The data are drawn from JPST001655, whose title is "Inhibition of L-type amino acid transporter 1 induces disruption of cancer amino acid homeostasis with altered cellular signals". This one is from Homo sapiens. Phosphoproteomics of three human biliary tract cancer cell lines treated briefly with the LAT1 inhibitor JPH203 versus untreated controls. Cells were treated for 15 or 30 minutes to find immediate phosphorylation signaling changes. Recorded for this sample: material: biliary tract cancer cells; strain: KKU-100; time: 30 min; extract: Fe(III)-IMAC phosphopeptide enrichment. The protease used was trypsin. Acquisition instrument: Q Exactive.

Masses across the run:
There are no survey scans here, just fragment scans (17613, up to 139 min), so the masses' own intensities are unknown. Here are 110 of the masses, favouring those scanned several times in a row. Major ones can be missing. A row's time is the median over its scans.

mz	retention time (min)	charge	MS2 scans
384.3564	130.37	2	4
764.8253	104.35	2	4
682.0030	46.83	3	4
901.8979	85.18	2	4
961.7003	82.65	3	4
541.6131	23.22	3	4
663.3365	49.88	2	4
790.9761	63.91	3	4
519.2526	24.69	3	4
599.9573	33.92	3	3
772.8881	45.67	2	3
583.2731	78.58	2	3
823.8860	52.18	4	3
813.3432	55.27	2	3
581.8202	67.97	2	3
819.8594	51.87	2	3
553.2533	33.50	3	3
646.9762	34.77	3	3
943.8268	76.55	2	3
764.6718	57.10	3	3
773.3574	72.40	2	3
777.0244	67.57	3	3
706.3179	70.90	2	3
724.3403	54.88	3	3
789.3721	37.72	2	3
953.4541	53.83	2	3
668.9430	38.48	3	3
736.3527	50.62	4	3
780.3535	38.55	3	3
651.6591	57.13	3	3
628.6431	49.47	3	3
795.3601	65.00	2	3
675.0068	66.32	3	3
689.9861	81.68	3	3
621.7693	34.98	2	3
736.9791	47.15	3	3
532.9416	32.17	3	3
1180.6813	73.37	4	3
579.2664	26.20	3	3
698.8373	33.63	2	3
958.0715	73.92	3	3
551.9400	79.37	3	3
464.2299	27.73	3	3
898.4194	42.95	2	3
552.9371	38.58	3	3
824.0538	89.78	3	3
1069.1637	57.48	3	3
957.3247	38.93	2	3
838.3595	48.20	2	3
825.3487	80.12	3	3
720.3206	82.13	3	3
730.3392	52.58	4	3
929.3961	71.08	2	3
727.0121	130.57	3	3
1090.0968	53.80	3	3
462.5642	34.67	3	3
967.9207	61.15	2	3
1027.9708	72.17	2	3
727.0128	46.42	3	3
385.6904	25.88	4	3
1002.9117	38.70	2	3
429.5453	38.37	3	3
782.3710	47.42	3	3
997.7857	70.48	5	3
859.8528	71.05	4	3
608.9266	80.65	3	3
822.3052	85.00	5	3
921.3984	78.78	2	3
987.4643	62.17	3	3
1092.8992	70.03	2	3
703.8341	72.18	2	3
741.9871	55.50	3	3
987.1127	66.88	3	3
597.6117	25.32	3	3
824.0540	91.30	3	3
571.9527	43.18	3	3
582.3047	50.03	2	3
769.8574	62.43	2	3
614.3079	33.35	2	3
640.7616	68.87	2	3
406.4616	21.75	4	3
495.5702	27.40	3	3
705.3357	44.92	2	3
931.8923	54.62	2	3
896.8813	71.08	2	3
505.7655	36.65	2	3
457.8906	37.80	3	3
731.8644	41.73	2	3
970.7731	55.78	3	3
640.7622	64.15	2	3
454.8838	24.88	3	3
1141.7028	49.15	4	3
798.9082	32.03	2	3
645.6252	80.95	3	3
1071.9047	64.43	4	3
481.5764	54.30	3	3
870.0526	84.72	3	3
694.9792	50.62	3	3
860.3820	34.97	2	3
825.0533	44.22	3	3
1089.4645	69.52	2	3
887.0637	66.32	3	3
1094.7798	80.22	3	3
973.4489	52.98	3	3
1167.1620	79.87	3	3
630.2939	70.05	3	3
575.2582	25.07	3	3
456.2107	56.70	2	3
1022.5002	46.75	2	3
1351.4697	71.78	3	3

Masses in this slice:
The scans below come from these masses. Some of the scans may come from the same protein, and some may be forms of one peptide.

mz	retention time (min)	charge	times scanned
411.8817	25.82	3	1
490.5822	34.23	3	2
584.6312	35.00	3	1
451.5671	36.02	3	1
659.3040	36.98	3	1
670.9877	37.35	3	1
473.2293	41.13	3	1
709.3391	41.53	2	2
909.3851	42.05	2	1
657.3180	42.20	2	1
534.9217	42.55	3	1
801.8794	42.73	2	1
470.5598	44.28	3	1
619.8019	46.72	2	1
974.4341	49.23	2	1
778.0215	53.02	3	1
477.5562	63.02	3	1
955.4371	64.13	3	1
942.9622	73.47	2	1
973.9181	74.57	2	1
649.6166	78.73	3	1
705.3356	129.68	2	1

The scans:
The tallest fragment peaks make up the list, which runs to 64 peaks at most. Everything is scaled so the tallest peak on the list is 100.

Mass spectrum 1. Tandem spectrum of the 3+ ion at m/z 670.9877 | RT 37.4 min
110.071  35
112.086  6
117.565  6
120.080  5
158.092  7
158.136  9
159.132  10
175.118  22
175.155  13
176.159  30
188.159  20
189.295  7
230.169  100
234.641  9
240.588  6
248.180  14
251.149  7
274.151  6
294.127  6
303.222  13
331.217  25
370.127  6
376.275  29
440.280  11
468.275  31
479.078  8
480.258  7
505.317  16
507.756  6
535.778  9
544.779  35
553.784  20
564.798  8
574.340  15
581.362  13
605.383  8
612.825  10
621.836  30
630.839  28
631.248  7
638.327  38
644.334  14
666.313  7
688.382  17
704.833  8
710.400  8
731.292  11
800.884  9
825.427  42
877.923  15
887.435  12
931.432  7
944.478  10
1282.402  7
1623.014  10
ID: (+229.16)-THLEDERDNS(+79.97)EK(+229.16)
Reliability: 0.99
Assigned peaks:
- whole tag, 230.169
- b5, 825.427
- p-H3PO4^3+, 638.327
- imm. H, 110.071
- y7-H3PO4^2+, 544.779
- b2, 468.275
- y1, 376.275
- b1, 331.217
- y4-H3PO4, 688.382
- y2, 505.317
- y3-H3PO4, 574.340
- b3, 581.362
- a1, 303.222
- a2, 440.280
- b2^2+, 234.641
- b10-H3PO4^2+, 704.833
- b4, 710.400
- internal HL, 251.149
- y6-H3PO4^2+, 480.258
- imm. R-NH3, 112.086

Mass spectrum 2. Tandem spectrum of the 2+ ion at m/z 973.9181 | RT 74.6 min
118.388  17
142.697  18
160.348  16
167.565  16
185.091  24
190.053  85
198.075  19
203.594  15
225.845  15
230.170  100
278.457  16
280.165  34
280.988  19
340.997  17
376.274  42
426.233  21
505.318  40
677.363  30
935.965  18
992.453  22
ID: (+42.01)-M(+15.99)LPSLQES(+79.97)MDGDEK(+229.16)
Reliability: 0.85
Other contenders: other (confidence 0.15)
Assigned peaks:
- whole tag, 230.170
- b1, 190.053
- y1, 376.274
- y2, 505.318
- y4, 677.363
- y7-H3PO4, 992.453
- internal PSLQ, 426.233

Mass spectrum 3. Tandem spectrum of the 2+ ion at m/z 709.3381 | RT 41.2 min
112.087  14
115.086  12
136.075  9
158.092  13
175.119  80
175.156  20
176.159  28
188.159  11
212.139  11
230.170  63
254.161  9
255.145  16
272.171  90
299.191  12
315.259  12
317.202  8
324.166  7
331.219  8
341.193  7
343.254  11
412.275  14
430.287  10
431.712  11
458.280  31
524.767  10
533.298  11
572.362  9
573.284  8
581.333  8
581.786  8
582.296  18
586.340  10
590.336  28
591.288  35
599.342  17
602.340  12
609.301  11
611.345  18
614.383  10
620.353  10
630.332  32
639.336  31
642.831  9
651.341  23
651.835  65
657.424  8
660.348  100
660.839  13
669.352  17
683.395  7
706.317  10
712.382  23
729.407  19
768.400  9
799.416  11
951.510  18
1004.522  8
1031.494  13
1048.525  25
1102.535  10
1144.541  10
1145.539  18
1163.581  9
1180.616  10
ID: (+229.16)-IDRDSYS(+79.97)PR
Reliability: 0.99
Assigned peaks:
- p-H3PO4^2+, 660.348
- y2, 272.171
- y1, 175.119
- whole tag, 230.170
- y5-H3PO4, 591.288
- b2, 458.280
- b7-H3PO4, 1048.525
- b4-NH3, 712.382
- b4, 729.407
- y2-NH3, 255.145
- imm. R-NH3, 112.087
- y1-NH3, 158.092
- a1, 315.259
- b1, 343.254
- y7-H3PO4^2+, 431.712
- b5-NH3, 799.416
- y6-H3PO4, 706.317
- b7-H3PO4^2+, 524.767
- b3, 614.383
- a2, 430.287
- imm. Y, 136.075
- y2-H2O, 254.161
- y3-H3PO4, 341.193

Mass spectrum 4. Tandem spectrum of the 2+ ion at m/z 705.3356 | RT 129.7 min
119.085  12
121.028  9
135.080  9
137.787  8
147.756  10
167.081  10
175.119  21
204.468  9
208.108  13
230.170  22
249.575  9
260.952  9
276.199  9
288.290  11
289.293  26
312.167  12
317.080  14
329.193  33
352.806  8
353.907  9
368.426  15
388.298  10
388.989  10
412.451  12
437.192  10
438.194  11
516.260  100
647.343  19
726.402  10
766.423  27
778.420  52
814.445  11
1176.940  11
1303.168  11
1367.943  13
ID: (+229.16)-GNDPLTSS(+79.97)PGR
Reliability: 0.65
Other contenders: (+229.16)-GNDPLTS(+79.97)SPGR (confidence 0.15); (+229.16)-GNDPLT(+79.97)SSPGR (confidence 0.10)
The peaks do not settle the modification site.
Assigned peaks for the first candidate:
- b3, 516.260
- y3, 329.193
- whole tag, 230.170
- y1, 175.119
- y3-NH3, 312.167
- b5, 726.402

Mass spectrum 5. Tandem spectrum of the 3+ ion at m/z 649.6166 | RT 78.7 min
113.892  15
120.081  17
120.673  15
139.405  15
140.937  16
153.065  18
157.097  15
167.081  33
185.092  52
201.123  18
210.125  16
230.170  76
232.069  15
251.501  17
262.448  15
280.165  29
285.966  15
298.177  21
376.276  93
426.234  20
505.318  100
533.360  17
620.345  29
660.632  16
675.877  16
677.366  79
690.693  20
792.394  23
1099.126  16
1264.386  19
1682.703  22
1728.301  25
ID: (+42.01)-MLPS(+79.97)LQESM(+15.99)DGDEK(+229.16)
Reliability: 0.35
Other contenders: (+42.01)-M(+15.99)LPS(+79.97)LQESMDGDEK(+229.16) (confidence 0.30); (+42.01)-M(+15.99)LPSLQES(+79.97)MDGDEK(+229.16) (confidence 0.20)
The peaks do not settle the modification site.
Assigned peaks for the first candidate:
- y2, 505.318
- y1, 376.276
- y4, 677.366
- whole tag, 230.170
- y3, 620.345
- y5, 792.394

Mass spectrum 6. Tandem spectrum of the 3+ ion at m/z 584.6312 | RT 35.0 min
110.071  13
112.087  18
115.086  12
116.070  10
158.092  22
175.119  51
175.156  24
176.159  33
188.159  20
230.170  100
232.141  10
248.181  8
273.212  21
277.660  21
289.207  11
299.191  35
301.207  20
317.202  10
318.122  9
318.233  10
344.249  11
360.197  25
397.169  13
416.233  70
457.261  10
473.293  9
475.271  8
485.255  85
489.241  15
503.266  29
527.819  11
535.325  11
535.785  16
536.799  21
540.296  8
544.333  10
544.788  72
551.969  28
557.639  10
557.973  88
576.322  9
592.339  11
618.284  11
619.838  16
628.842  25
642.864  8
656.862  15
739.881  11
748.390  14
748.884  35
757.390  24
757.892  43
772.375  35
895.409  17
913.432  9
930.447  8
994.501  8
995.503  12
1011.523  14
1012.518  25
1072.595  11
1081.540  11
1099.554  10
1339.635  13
ID: (+229.16)-ADS(+79.97)PPK(+229.16)EEQGR
Reliability: 0.99
Assigned peaks:
- whole tag, 230.170
- b3-H3PO4, 485.255
- b2, 416.233
- y1, 175.119
- p-H3PO4^3+, 551.969
- y3, 360.197
- y1-NH3, 158.092
- y7^2+, 536.799
- a1, 273.212
- b1, 301.207
- imm. R-NH3, 112.087
- y9-H3PO4^2+, 619.838
- y4, 489.241
- y7, 1072.595
- y5, 618.284
- y2, 232.141
- y8-H2O^2+, 576.322

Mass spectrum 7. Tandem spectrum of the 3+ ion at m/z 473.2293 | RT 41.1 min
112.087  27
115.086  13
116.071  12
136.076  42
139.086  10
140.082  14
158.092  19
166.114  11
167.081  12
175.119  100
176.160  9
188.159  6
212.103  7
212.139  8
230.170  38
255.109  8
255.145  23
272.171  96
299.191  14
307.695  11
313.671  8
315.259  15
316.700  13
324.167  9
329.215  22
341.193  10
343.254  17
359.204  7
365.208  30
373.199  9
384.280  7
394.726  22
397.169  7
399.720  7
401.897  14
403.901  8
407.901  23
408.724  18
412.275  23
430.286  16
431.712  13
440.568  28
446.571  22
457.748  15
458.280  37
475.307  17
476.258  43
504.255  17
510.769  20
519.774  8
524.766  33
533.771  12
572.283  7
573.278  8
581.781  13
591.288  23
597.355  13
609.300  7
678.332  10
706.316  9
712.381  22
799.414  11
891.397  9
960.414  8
The same neutral mass as scan 3, at another charge and at about the same time. Shared peaks include scan 3's b1, b2, y1 and y2.
ID: (+229.16)-IDRDSYS(+79.97)PR
Reliability: 0.99
Assigned peaks:
- y1, 175.119
- y2, 272.171
- imm. Y, 136.076
- whole tag, 230.170
- b2, 458.280
- b7-H3PO4^2+, 524.766
- b4^2+, 365.208
- p-H3PO4^3+, 440.568
- imm. R-NH3, 112.087
- y2-NH3, 255.145
- y5-H3PO4, 591.288
- b4-NH3, 712.381
- y1-NH3, 158.092
- b5^2+, 408.724
- b1, 343.254
- y4-H3PO4, 504.255
- a2, 430.286
- a1, 315.259
- y7-H3PO4^2+, 431.712
- b3-NH3, 597.355
- b3^2+, 307.695
- b5-NH3, 799.414
- y3-H3PO4, 341.193
- y6-H3PO4, 706.316
- b5-H2O^2+, 399.720

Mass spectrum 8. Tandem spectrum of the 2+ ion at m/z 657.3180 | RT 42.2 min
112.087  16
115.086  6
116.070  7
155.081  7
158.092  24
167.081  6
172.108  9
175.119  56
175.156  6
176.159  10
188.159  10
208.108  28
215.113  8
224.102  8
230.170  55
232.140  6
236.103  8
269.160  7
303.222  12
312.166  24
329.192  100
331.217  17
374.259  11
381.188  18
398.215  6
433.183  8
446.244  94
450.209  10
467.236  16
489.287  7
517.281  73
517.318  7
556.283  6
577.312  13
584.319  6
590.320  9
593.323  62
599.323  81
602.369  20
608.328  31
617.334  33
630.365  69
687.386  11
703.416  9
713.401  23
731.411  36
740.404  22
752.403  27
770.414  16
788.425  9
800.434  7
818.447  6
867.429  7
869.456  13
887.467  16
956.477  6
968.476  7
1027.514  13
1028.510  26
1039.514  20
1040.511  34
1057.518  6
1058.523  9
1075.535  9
ID: (+229.16)-TDALTSS(+79.97)PGR
Reliability: 0.98
Assigned peaks:
- y3, 329.192
- b2, 446.244
- b3, 517.281
- b4, 630.365
- y1, 175.119
- whole tag, 230.170
- b5, 731.411
- p-H3PO4^2+, 608.328
- y3-NH3, 312.166
- y1-NH3, 158.092
- b5-H2O, 713.401
- a4, 602.369
- b1, 331.217
- imm. R-NH3, 112.087
- y8-H3PO4, 770.414
- b7-H3PO4, 887.467
- a1, 303.222
- a5, 703.416
- y2-NH3, 215.113
- b6-H2O, 800.434
- a3, 489.287
- internal PG, 155.081
- y2, 232.140
- b6, 818.447
- y4-H3PO4, 398.215

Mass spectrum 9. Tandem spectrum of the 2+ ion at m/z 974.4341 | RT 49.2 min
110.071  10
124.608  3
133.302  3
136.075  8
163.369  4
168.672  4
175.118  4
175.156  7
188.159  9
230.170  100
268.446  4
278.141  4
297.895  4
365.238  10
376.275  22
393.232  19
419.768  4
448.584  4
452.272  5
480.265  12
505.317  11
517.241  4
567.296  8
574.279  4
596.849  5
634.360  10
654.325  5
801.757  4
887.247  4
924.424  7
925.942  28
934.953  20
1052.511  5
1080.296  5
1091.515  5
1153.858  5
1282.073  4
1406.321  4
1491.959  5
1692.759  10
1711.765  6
ID: (+229.16)-YSSSSGGS(+79.97)YEEEK(+229.16)
Reliability: 0.85
Other contenders: (+229.16)-YSSSS(+79.97)GGSYEEEK(+229.16) (confidence 0.10)
The peaks do not settle the modification site.
Assigned peaks for the first candidate:
- whole tag, 230.170
- y1, 376.275
- b1, 393.232
- b2, 480.265
- y2, 505.317
- a1, 365.238
- y3, 634.360
- imm. Y, 136.075
- b3, 567.296
- b8-H3PO4, 924.424
- b4, 654.325
- a2, 452.272
- y7-H3PO4, 1052.511

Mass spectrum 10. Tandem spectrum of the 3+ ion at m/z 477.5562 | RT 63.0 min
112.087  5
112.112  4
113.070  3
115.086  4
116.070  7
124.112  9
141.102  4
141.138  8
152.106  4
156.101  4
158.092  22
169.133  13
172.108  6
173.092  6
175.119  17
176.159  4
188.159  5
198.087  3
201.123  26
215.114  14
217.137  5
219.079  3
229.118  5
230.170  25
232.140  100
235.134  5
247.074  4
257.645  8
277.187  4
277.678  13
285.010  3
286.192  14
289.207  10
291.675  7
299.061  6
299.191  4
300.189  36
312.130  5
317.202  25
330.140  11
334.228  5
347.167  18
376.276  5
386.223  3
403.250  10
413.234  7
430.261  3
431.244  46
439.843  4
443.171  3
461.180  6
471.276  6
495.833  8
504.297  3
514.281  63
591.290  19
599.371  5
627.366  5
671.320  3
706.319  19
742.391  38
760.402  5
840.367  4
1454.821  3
ID: (+229.16)-SNT(+79.97)LDIMDGR
Reliability: 0.99
Assigned peaks:
- y2, 232.140
- b3-H3PO4, 514.281
- b2, 431.244
- b5-H3PO4, 742.391
- internal LD-CO, 201.123
- b1, 317.202
- whole tag, 230.170
- y1-NH3, 158.092
- y5, 591.290
- y6, 706.319
- y3, 347.167
- y1, 175.119
- y2-NH3, 215.114
- y3-NH3, 330.140
- a2, 403.250
- a1, 289.207
- b2-H2O, 413.234
- y4-NH3, 461.180
- internal LD, 229.118
- imm. R-NH3, 112.087
- b4-H3PO4, 627.366
- b5, 840.367
- internal MD, 247.074
- internal MD-CO, 219.079

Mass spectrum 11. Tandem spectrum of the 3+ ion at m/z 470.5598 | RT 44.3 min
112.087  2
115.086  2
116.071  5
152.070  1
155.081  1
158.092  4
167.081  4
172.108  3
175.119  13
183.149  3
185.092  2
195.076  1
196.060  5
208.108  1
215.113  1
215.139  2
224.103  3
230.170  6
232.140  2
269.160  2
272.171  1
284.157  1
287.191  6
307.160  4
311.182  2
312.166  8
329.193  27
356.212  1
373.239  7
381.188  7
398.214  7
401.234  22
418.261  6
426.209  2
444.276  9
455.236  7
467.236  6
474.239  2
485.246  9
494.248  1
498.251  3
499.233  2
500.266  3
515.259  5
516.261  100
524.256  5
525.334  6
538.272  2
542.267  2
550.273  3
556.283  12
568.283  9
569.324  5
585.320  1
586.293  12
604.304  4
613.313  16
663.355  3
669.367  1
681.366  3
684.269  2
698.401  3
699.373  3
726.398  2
ID: (+229.16)-GNDPLTSS(+79.97)PGR
Reliability: 0.95
Assigned peaks:
- b3, 516.261
- y3, 329.193
- b2, 401.234
- b4, 613.313
- y1, 175.119
- y6-H3PO4, 586.293
- y5-H3PO4, 485.246
- y3-NH3, 312.166
- a2, 373.239
- y4-H3PO4, 398.214
- b1, 287.191
- whole tag, 230.170
- y1-NH3, 158.092
- a5, 698.401
- b3-H2O, 498.251
- y7-H3PO4, 699.373
- b5, 726.398
- y6, 684.269
- y2, 232.140
- imm. R-NH3, 112.087
- b3-NH3, 499.233
- y3-H2O, 311.182
- internal LT, 215.139
- internal PG, 155.081
- y2-NH3, 215.113
- a4, 585.320

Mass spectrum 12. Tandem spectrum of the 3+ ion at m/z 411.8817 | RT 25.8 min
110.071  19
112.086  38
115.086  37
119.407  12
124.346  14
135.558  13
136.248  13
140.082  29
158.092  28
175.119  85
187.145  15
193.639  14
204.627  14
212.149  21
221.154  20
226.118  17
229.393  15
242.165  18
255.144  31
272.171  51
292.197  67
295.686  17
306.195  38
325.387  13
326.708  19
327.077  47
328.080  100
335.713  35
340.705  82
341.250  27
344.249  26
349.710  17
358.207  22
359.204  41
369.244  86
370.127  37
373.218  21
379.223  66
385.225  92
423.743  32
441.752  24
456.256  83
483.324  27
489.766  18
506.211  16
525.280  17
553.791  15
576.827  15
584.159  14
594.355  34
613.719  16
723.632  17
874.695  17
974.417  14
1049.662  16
ID: (+229.16)-RPQS(+79.97)PSPR
Reliability: 0.99
Assigned peaks:
- y1, 175.119
- y4, 456.256
- b4-H3PO4^2+, 340.705
- p-H3PO4^3+, 379.223
- y2, 272.171
- y3, 359.204
- imm. R-NH3, 112.086
- b3^2+, 306.195
- b3-NH3, 594.355
- y2-NH3, 255.144
- y1-NH3, 158.092
- b2, 483.324
- b2^2+, 242.165
- y5-H3PO4, 525.280
- b1^2+, 193.639

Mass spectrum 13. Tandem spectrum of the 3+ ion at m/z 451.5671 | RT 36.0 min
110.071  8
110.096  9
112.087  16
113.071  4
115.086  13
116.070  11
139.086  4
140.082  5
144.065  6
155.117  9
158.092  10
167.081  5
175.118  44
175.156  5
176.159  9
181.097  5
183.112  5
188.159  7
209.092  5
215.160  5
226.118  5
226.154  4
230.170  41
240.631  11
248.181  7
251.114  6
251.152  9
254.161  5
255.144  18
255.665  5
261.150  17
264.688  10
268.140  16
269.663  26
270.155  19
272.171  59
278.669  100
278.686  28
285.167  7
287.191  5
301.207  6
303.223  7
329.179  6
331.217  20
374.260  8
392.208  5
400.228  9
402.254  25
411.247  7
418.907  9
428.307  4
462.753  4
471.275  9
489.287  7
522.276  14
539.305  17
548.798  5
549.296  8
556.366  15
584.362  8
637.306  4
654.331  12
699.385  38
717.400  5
ID: (+229.16)-ALESS(+79.97)QRPR
Reliability: 0.70
Other contenders: (+229.16)-ALES(+79.97)SQRPR (confidence 0.25)
The peaks do not settle the modification site.
Assigned peaks for the first candidate:
- y4^2+, 278.669
- y2, 272.171
- y1, 175.118
- whole tag, 230.170
- b5-H3PO4, 699.385
- y4-NH3^2+, 270.155
- y2-NH3, 255.144
- y4-NH3, 539.305
- imm. R-NH3, 112.087
- y1-NH3, 158.092
- p-H3PO4^3+, 418.907
- y3-NH3, 411.247
- b1, 301.207
- y2-H2O, 254.161

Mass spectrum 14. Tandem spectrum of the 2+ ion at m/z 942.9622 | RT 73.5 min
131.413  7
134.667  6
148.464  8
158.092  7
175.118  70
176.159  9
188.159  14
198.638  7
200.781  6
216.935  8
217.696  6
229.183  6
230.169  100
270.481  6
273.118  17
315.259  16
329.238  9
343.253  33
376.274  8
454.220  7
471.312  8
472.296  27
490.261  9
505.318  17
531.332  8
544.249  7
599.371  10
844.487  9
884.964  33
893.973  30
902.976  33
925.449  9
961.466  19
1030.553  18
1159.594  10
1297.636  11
ID: (+229.16)-LESS(+79.97)EGEIIQTVDR
Reliability: 0.55
Other contenders: (+229.16)-LES(+79.97)SEGEIIQTVDR (confidence 0.45)
The peaks do not settle the modification site.
Assigned peaks for the first candidate:
- whole tag, 230.169
- y1, 175.118
- b1, 343.253
- p-H3PO4^2+, 893.973
- b2, 472.296
- y9, 1030.553
- y2-NH3, 273.118
- a1, 315.259
- y10, 1159.594
- y7, 844.487
- y4, 490.261
- a3, 531.332
- y1-NH3, 158.092

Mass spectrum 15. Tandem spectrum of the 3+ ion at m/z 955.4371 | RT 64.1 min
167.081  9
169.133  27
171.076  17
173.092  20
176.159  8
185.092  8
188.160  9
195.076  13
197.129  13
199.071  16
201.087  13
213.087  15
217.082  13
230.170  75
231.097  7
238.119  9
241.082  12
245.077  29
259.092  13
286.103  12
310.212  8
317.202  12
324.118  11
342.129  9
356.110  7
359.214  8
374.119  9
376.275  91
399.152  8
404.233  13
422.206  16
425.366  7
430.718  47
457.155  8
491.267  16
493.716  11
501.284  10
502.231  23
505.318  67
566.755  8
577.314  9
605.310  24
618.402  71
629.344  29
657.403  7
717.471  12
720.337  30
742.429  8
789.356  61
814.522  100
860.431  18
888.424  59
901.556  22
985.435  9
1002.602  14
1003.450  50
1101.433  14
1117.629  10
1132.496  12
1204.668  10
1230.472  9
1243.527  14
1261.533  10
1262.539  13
ID: (+229.16)-SSSNDS(+79.97)VDEETAESDTSPVLEK(+229.16)
Reliability: 0.99
Assigned peaks:
- y5, 814.522
- y1, 376.275
- whole tag, 230.170
- y3, 618.402
- y2, 505.318
- b6-H3PO4, 789.356
- b7-H3PO4, 888.424
- b8-H3PO4, 1003.450
- b5, 720.337
- internal DE, 245.077
- internal PV-CO, 169.133
- b4, 605.310
- y6, 901.556
- internal TA, 173.092
- b3, 491.267
- internal ES-H2O, 199.071
- internal ET-H2O, 213.087
- b8, 1101.433
- y7, 1002.602
- b2, 404.233
- internal ES, 217.082
- b10-H3PO4 isotope, 1262.539
- internal PV, 197.129
- internal AE, 201.087
- internal EE, 259.092
- y4, 717.471
- internal EE-H2O, 241.082
- b1, 317.202
- b9-H3PO4, 1132.496
- b10-H3PO4, 1261.533
- y9, 1204.668
- y8, 1117.629
- b9, 1230.472
- internal DEE, 374.119
- a4, 577.314
- internal SP-H2O, 167.081
- internal PVL, 310.212
- internal SP, 185.092
- internal DEE-H2O, 356.110
- internal ET, 231.097

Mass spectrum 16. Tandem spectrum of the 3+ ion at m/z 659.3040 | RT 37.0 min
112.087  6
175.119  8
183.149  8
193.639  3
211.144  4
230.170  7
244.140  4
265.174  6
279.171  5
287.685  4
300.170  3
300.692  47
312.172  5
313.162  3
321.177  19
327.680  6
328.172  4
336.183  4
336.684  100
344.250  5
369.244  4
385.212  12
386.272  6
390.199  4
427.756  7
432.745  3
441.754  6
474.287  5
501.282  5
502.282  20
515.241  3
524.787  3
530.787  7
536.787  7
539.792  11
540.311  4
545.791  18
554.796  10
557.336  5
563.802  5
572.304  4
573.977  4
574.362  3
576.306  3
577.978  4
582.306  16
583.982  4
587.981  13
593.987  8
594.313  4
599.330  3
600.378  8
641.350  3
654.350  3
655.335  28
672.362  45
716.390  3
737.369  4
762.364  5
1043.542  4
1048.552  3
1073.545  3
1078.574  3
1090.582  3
ID: (+229.16)-RGNDPLTSS(+79.97)PGRSS(+79.97)R
Reliability: 0.55
Other contenders: (+229.16)-RGNDPLTSS(+79.97)PGRS(+79.97)SR (confidence 0.20); (+229.16)-RGNDPLT(+79.97)SSPGRSS(+79.97)R (confidence 0.05); (+229.16)-RGNDPLTS(+79.97)SPGRSS(+79.97)R (confidence 0.05)
The peaks do not settle the modification site.
Assigned peaks for the first candidate:
- b4^2+, 336.684
- b4, 672.362
- b4-NH3, 655.335
- y6-H3PO4^2+, 321.177
- b5^2+, 385.212
- y1, 175.119
- internal PL-CO, 183.149
- whole tag, 230.170
- b4-H2O^2+, 327.680
- imm. R-NH3, 112.087
- b6^2+, 441.754
- b1, 386.272
- b3, 557.336
- b3^2+, 279.171
- internal PL, 211.144
- y2-H3PO4, 244.140
- b4-NH3^2+, 328.172
- b3-NH3, 540.311
- b6-H2O^2+, 432.745
- y6-H3PO4, 641.350
- b4-H2O, 654.350
- b1^2+, 193.639

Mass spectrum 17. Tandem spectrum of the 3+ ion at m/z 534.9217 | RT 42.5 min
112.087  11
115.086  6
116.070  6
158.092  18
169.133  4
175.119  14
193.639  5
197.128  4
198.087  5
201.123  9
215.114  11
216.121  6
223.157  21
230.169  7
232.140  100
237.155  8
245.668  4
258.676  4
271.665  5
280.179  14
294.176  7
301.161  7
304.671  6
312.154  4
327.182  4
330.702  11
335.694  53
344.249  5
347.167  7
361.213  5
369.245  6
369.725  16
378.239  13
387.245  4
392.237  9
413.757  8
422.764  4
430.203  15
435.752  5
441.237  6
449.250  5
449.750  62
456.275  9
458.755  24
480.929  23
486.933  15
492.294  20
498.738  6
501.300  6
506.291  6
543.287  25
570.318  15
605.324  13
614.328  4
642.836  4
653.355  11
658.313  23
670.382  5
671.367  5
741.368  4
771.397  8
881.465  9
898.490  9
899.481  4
Compared with scan 10, the neutral mass is about 172.10 Da heavier. Shared peaks include that scan's y1, y2 and y3.
ID: (+229.16)-RSNT(+79.97)LDIM(+15.99)DGR
Reliability: 0.99
Assigned peaks:
- y2, 232.140
- b6-H3PO4^2+, 449.750
- b4-H3PO4^2+, 335.694
- y5-CH4SO, 543.287
- y6-CH4SO, 658.313
- y1-NH3, 158.092
- y4-CH4SO, 430.203
- b3-NH3, 570.318
- y1, 175.119
- imm. R-NH3, 112.087
- y2-NH3, 215.114
- b5-H3PO4^2+, 392.237
- b6-H3PO4, 898.490
- b2-NH3, 456.275
- b2^2+, 237.155
- y7-CH4SO, 771.397
- b3^2+, 294.176
- y3, 347.167
- whole tag, 230.169
- b7-H3PO4^2+, 506.291
- b6^2+, 498.738
- b1^2+, 193.639
- b4-H3PO4, 670.382

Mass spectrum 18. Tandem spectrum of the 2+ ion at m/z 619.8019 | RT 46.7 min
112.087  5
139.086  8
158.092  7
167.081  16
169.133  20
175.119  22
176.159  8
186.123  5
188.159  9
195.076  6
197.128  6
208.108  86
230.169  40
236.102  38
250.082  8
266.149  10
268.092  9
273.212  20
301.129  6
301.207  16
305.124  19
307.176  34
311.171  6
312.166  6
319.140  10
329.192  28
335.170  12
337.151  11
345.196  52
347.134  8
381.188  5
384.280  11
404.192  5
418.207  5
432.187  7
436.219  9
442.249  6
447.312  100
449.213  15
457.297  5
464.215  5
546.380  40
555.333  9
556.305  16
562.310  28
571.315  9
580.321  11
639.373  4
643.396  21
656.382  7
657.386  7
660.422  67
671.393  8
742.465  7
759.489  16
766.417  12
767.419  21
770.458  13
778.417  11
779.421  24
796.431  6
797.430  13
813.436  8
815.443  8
Against scan 11, the neutral mass is about 171.07 Da lighter. Shared peaks include scan 11's y1 and y3. Moved by the same mass: scan 11's b3 to 345.196 (b1 here), b4 to 442.249 (b2 here), b5 to 555.333 (b3 here).
ID: (+229.16)-DPLTSS(+79.97)PGR
Reliability: 0.55
Other contenders: (+229.16)-DPLTS(+79.97)SPGR (confidence 0.20); other (confidence 0.25)
The peaks do not settle the modification site.
Assigned peaks for the first candidate:
- b1, 345.196
- whole tag, 230.169
- y3, 329.192
- y1, 175.119
- b3, 555.333
- b4, 656.382
- y1-NH3, 158.092
- y3-NH3, 312.166
- y8-H3PO4, 796.431
- b2, 442.249
- imm. R-NH3, 112.087

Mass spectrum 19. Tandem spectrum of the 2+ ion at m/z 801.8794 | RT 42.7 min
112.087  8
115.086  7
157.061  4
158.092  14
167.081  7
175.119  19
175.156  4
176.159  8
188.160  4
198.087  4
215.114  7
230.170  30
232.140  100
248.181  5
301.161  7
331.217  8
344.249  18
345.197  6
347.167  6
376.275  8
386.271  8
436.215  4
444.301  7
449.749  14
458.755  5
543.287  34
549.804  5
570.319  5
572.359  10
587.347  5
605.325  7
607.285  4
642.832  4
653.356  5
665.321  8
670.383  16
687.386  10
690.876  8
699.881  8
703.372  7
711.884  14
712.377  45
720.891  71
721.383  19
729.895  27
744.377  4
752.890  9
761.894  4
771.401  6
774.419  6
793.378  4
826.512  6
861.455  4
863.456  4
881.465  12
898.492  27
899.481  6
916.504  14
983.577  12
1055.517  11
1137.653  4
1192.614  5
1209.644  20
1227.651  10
Same neutral mass as scan 17, in a different charge state and at about the same time. Recurring here: that scan's y1, y2 and y3.
ID: (+229.16)-RSNT(+79.97)LDIM(+15.99)DGR
Reliability: 0.95
Assigned peaks:
- y2, 232.140
- y5-CH4SO, 543.287
- whole tag, 230.170
- b6-H3PO4, 898.492
- y1, 175.119
- b4-H3PO4, 670.383
- b6-H3PO4^2+, 449.749
- y1-NH3, 158.092
- p-H3PO4^2+, 752.890
- b1, 386.271
- imm. R-NH3, 112.087
- y2-NH3, 215.114
- y3, 347.167
- y7-CH4SO, 771.401
- b3-NH3, 570.319
- b3, 587.347
- y5, 607.285

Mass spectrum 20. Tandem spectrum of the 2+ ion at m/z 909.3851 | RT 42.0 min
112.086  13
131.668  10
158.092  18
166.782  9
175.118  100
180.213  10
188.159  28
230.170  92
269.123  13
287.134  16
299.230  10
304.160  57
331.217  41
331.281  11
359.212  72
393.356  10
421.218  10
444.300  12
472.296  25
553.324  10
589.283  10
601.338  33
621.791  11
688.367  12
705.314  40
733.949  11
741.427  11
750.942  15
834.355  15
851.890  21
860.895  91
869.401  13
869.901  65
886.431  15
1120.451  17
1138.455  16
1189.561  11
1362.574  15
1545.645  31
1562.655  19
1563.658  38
ID: (+229.16)-ELESS(+79.97)EEGGSAEER
Reliability: 0.95
Other contenders: (+229.16)-ELES(+79.97)SEEGGSAEER (confidence 0.05)
The peaks do not settle the modification site.
Assigned peaks for the first candidate:
- y1, 175.118
- whole tag, 230.170
- b1, 359.212
- y2, 304.160
- a1, 331.217
- y7, 705.314
- b3, 601.338
- b2, 472.296
- y1-NH3, 158.092
- y2-NH3, 287.134
- b6-H3PO4, 886.431
- y8, 834.355
- imm. R-NH3, 112.086
- a2, 444.300
- b4, 688.367

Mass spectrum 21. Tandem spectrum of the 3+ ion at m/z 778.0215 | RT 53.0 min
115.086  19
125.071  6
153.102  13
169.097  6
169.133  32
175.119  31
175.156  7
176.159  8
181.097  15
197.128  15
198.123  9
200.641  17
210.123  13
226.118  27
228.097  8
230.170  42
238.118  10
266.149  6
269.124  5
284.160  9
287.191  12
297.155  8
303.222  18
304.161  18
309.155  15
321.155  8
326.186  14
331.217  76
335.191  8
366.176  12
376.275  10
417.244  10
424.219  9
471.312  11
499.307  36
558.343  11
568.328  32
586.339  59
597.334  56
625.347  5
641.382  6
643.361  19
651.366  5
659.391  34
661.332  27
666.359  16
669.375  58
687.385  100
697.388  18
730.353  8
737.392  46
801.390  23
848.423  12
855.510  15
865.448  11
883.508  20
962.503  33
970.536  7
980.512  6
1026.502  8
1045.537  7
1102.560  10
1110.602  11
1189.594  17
ID: (+229.16)-TPASTPVSGT(+79.97)PQAS(+79.97)PM(+15.99)IER
Reliability: 0.98
Assigned peaks:
- b5, 687.385
- b1, 331.217
- b4, 586.339
- b5-H2O, 669.375
- y5-CH4SO, 597.334
- whole tag, 230.170
- b3, 499.307
- a5, 659.391
- b4-H2O, 568.328
- internal PV-CO, 169.133
- y1, 175.119
- y5, 661.332
- internal PQ, 226.118
- y7-H3PO4, 801.390
- b7, 883.508
- a1, 303.222
- y2, 304.161
- internal PV, 197.128
- a7, 855.510
- a4, 558.343
- b10-H3PO4, 1110.602
- a3, 471.312
- y3, 417.244
- internal PQ-CO, 198.123
- internal PVS, 284.160
- y6-H3PO4, 730.353
- y9-H3PO4, 1026.502
- internal PQA, 297.155
- b8, 970.536
- internal PVS-H2O, 266.149
- internal PA, 169.097

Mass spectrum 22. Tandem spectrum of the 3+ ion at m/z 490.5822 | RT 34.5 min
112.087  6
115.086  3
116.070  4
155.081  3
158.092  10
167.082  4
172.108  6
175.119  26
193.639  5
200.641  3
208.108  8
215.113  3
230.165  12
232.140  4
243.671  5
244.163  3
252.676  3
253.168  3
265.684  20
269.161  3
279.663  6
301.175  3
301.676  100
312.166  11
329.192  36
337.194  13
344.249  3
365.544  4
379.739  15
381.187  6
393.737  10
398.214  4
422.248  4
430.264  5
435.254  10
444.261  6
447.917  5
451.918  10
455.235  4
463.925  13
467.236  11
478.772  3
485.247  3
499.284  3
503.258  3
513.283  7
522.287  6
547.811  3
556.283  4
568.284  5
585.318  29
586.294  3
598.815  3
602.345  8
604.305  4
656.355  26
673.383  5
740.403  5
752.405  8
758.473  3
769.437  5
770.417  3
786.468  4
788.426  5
Compared with scan 8, this peptide measures about 156.10 Da heavier. Recurring here: that scan's y1, y2 and y3. Shifted by that mass: that scan's b2 to 602.345 (b3 here), b3 to 673.383 (b4 here), b4 to 786.468 (b5 here).
ID: (+229.16)-RTDALT(+79.97)SSPGR
Reliability: 0.50
Other contenders: (+229.16)-RTDALTSS(+79.97)PGR (confidence 0.40); (+229.16)-RTDALTS(+79.97)SPGR (confidence 0.10)
The peaks do not settle the modification site.
Assigned peaks for the first candidate:
- b3^2+, 301.676
- y3, 329.192
- b3-NH3, 585.318
- b4-NH3, 656.355
- y1, 175.119
- b4^2+, 337.194
- y3-NH3, 312.166
- b6-H3PO4^2+, 435.254
- b5^2+, 393.737
- y1-NH3, 158.092
- b3, 602.345
- imm. R-NH3, 112.087
- b8-H3PO4^2+, 522.287
- b1^2+, 193.639
- b4, 673.383
- b5-NH3, 769.437
- y4-H2O, 398.214
- b5, 786.468
- y2, 232.140
- y2-NH3, 215.113
- y5, 503.258
- y8-H3PO4, 770.417
- y6-H3PO4, 586.294
- b2^2+, 244.163
- y5-H2O, 485.247
- b7-H3PO4^2+, 478.772
- internal PG, 155.081
- a5, 758.473

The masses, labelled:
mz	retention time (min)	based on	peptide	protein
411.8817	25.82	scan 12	(+229.16)-RPQS(+79.97)PSPR	SCAF11
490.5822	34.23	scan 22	(+229.16)-RTDALT(+79.97)SSPGR (site uncertain)	MCM2
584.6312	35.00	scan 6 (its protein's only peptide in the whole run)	(+229.16)-ADS(+79.97)PPK(+229.16)EEQGR	ELAC1 (rests on one peptide)
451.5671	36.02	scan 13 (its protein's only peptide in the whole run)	(+229.16)-ALESS(+79.97)QRPR (site uncertain)	FCMR (rests on one peptide)
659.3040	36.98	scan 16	(+229.16)-RGNDPLTSS(+79.97)PGRSS(+79.97)R (site uncertain)	MCM2
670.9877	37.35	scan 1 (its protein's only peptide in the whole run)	(+229.16)-THLEDERDNS(+79.97)EK(+229.16)	BLM (rests on one peptide)
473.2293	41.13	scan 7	(+229.16)-IDRDSYS(+79.97)PR	SCAF11
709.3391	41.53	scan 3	(+229.16)-IDRDSYS(+79.97)PR	SCAF11
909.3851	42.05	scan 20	(+229.16)-ELESS(+79.97)EEGGSAEER (site uncertain)	C17orf75
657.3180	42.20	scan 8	(+229.16)-TDALTSS(+79.97)PGR	MCM2
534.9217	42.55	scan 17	(+229.16)-RSNT(+79.97)LDIM(+15.99)DGR	FRYL
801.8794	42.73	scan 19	(+229.16)-RSNT(+79.97)LDIM(+15.99)DGR	FRYL
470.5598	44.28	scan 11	(+229.16)-GNDPLTSS(+79.97)PGR	MCM2
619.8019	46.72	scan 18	(+229.16)-DPLTSS(+79.97)PGR (uncertain)	MCM2, if the peptide is right
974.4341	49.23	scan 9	(+229.16)-YSSSSGGS(+79.97)YEEEK(+229.16) (site uncertain)	FRYL
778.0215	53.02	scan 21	(+229.16)-TPASTPVSGT(+79.97)PQAS(+79.97)PM(+15.99)IER	BAIAP2L1
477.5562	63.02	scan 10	(+229.16)-SNT(+79.97)LDIMDGR	FRYL
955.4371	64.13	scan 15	(+229.16)-SSSNDS(+79.97)VDEETAESDTSPVLEK(+229.16)	SCAF11
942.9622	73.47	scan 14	(+229.16)-LESS(+79.97)EGEIIQTVDR (site uncertain)	SCAF11
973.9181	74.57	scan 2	(+42.01)-M(+15.99)LPSLQES(+79.97)MDGDEK(+229.16)	C17orf75
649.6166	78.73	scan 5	(+42.01)-MLPS(+79.97)LQESM(+15.99)DGDEK(+229.16) (site uncertain)	C17orf75
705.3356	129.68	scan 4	(+229.16)-GNDPLTSS(+79.97)PGR (site uncertain)	MCM2

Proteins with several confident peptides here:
- Scans 2, 5 and 20: 2 peptides of Protein Njmu-R1 (C17orf75, Q9HAS0). These scans cover residues 1-28 of its 396 residues.
- Scans 3, 7, 12, 14 and 15: 4 peptides of Protein SCAF11 (SCAF11, Q99590). These scans cover residues 400-421, 611-624, 813-820 and 957-965 of its 1463 residues.
- Scans 4, 8, 11, 16 and 22: 4 peptides of DNA replication licensing factor MCM2 (MCM2, P49736). These scans cover residues 19-44 of its 904 residues. Scan 18 may belong here too.
- Scans 9, 10, 17 and 19: 3 peptides of Protein furry homolog-like (FRYL, O94915). These scans cover residues 1532-1544 and 1956-1966 of its 3013 residues.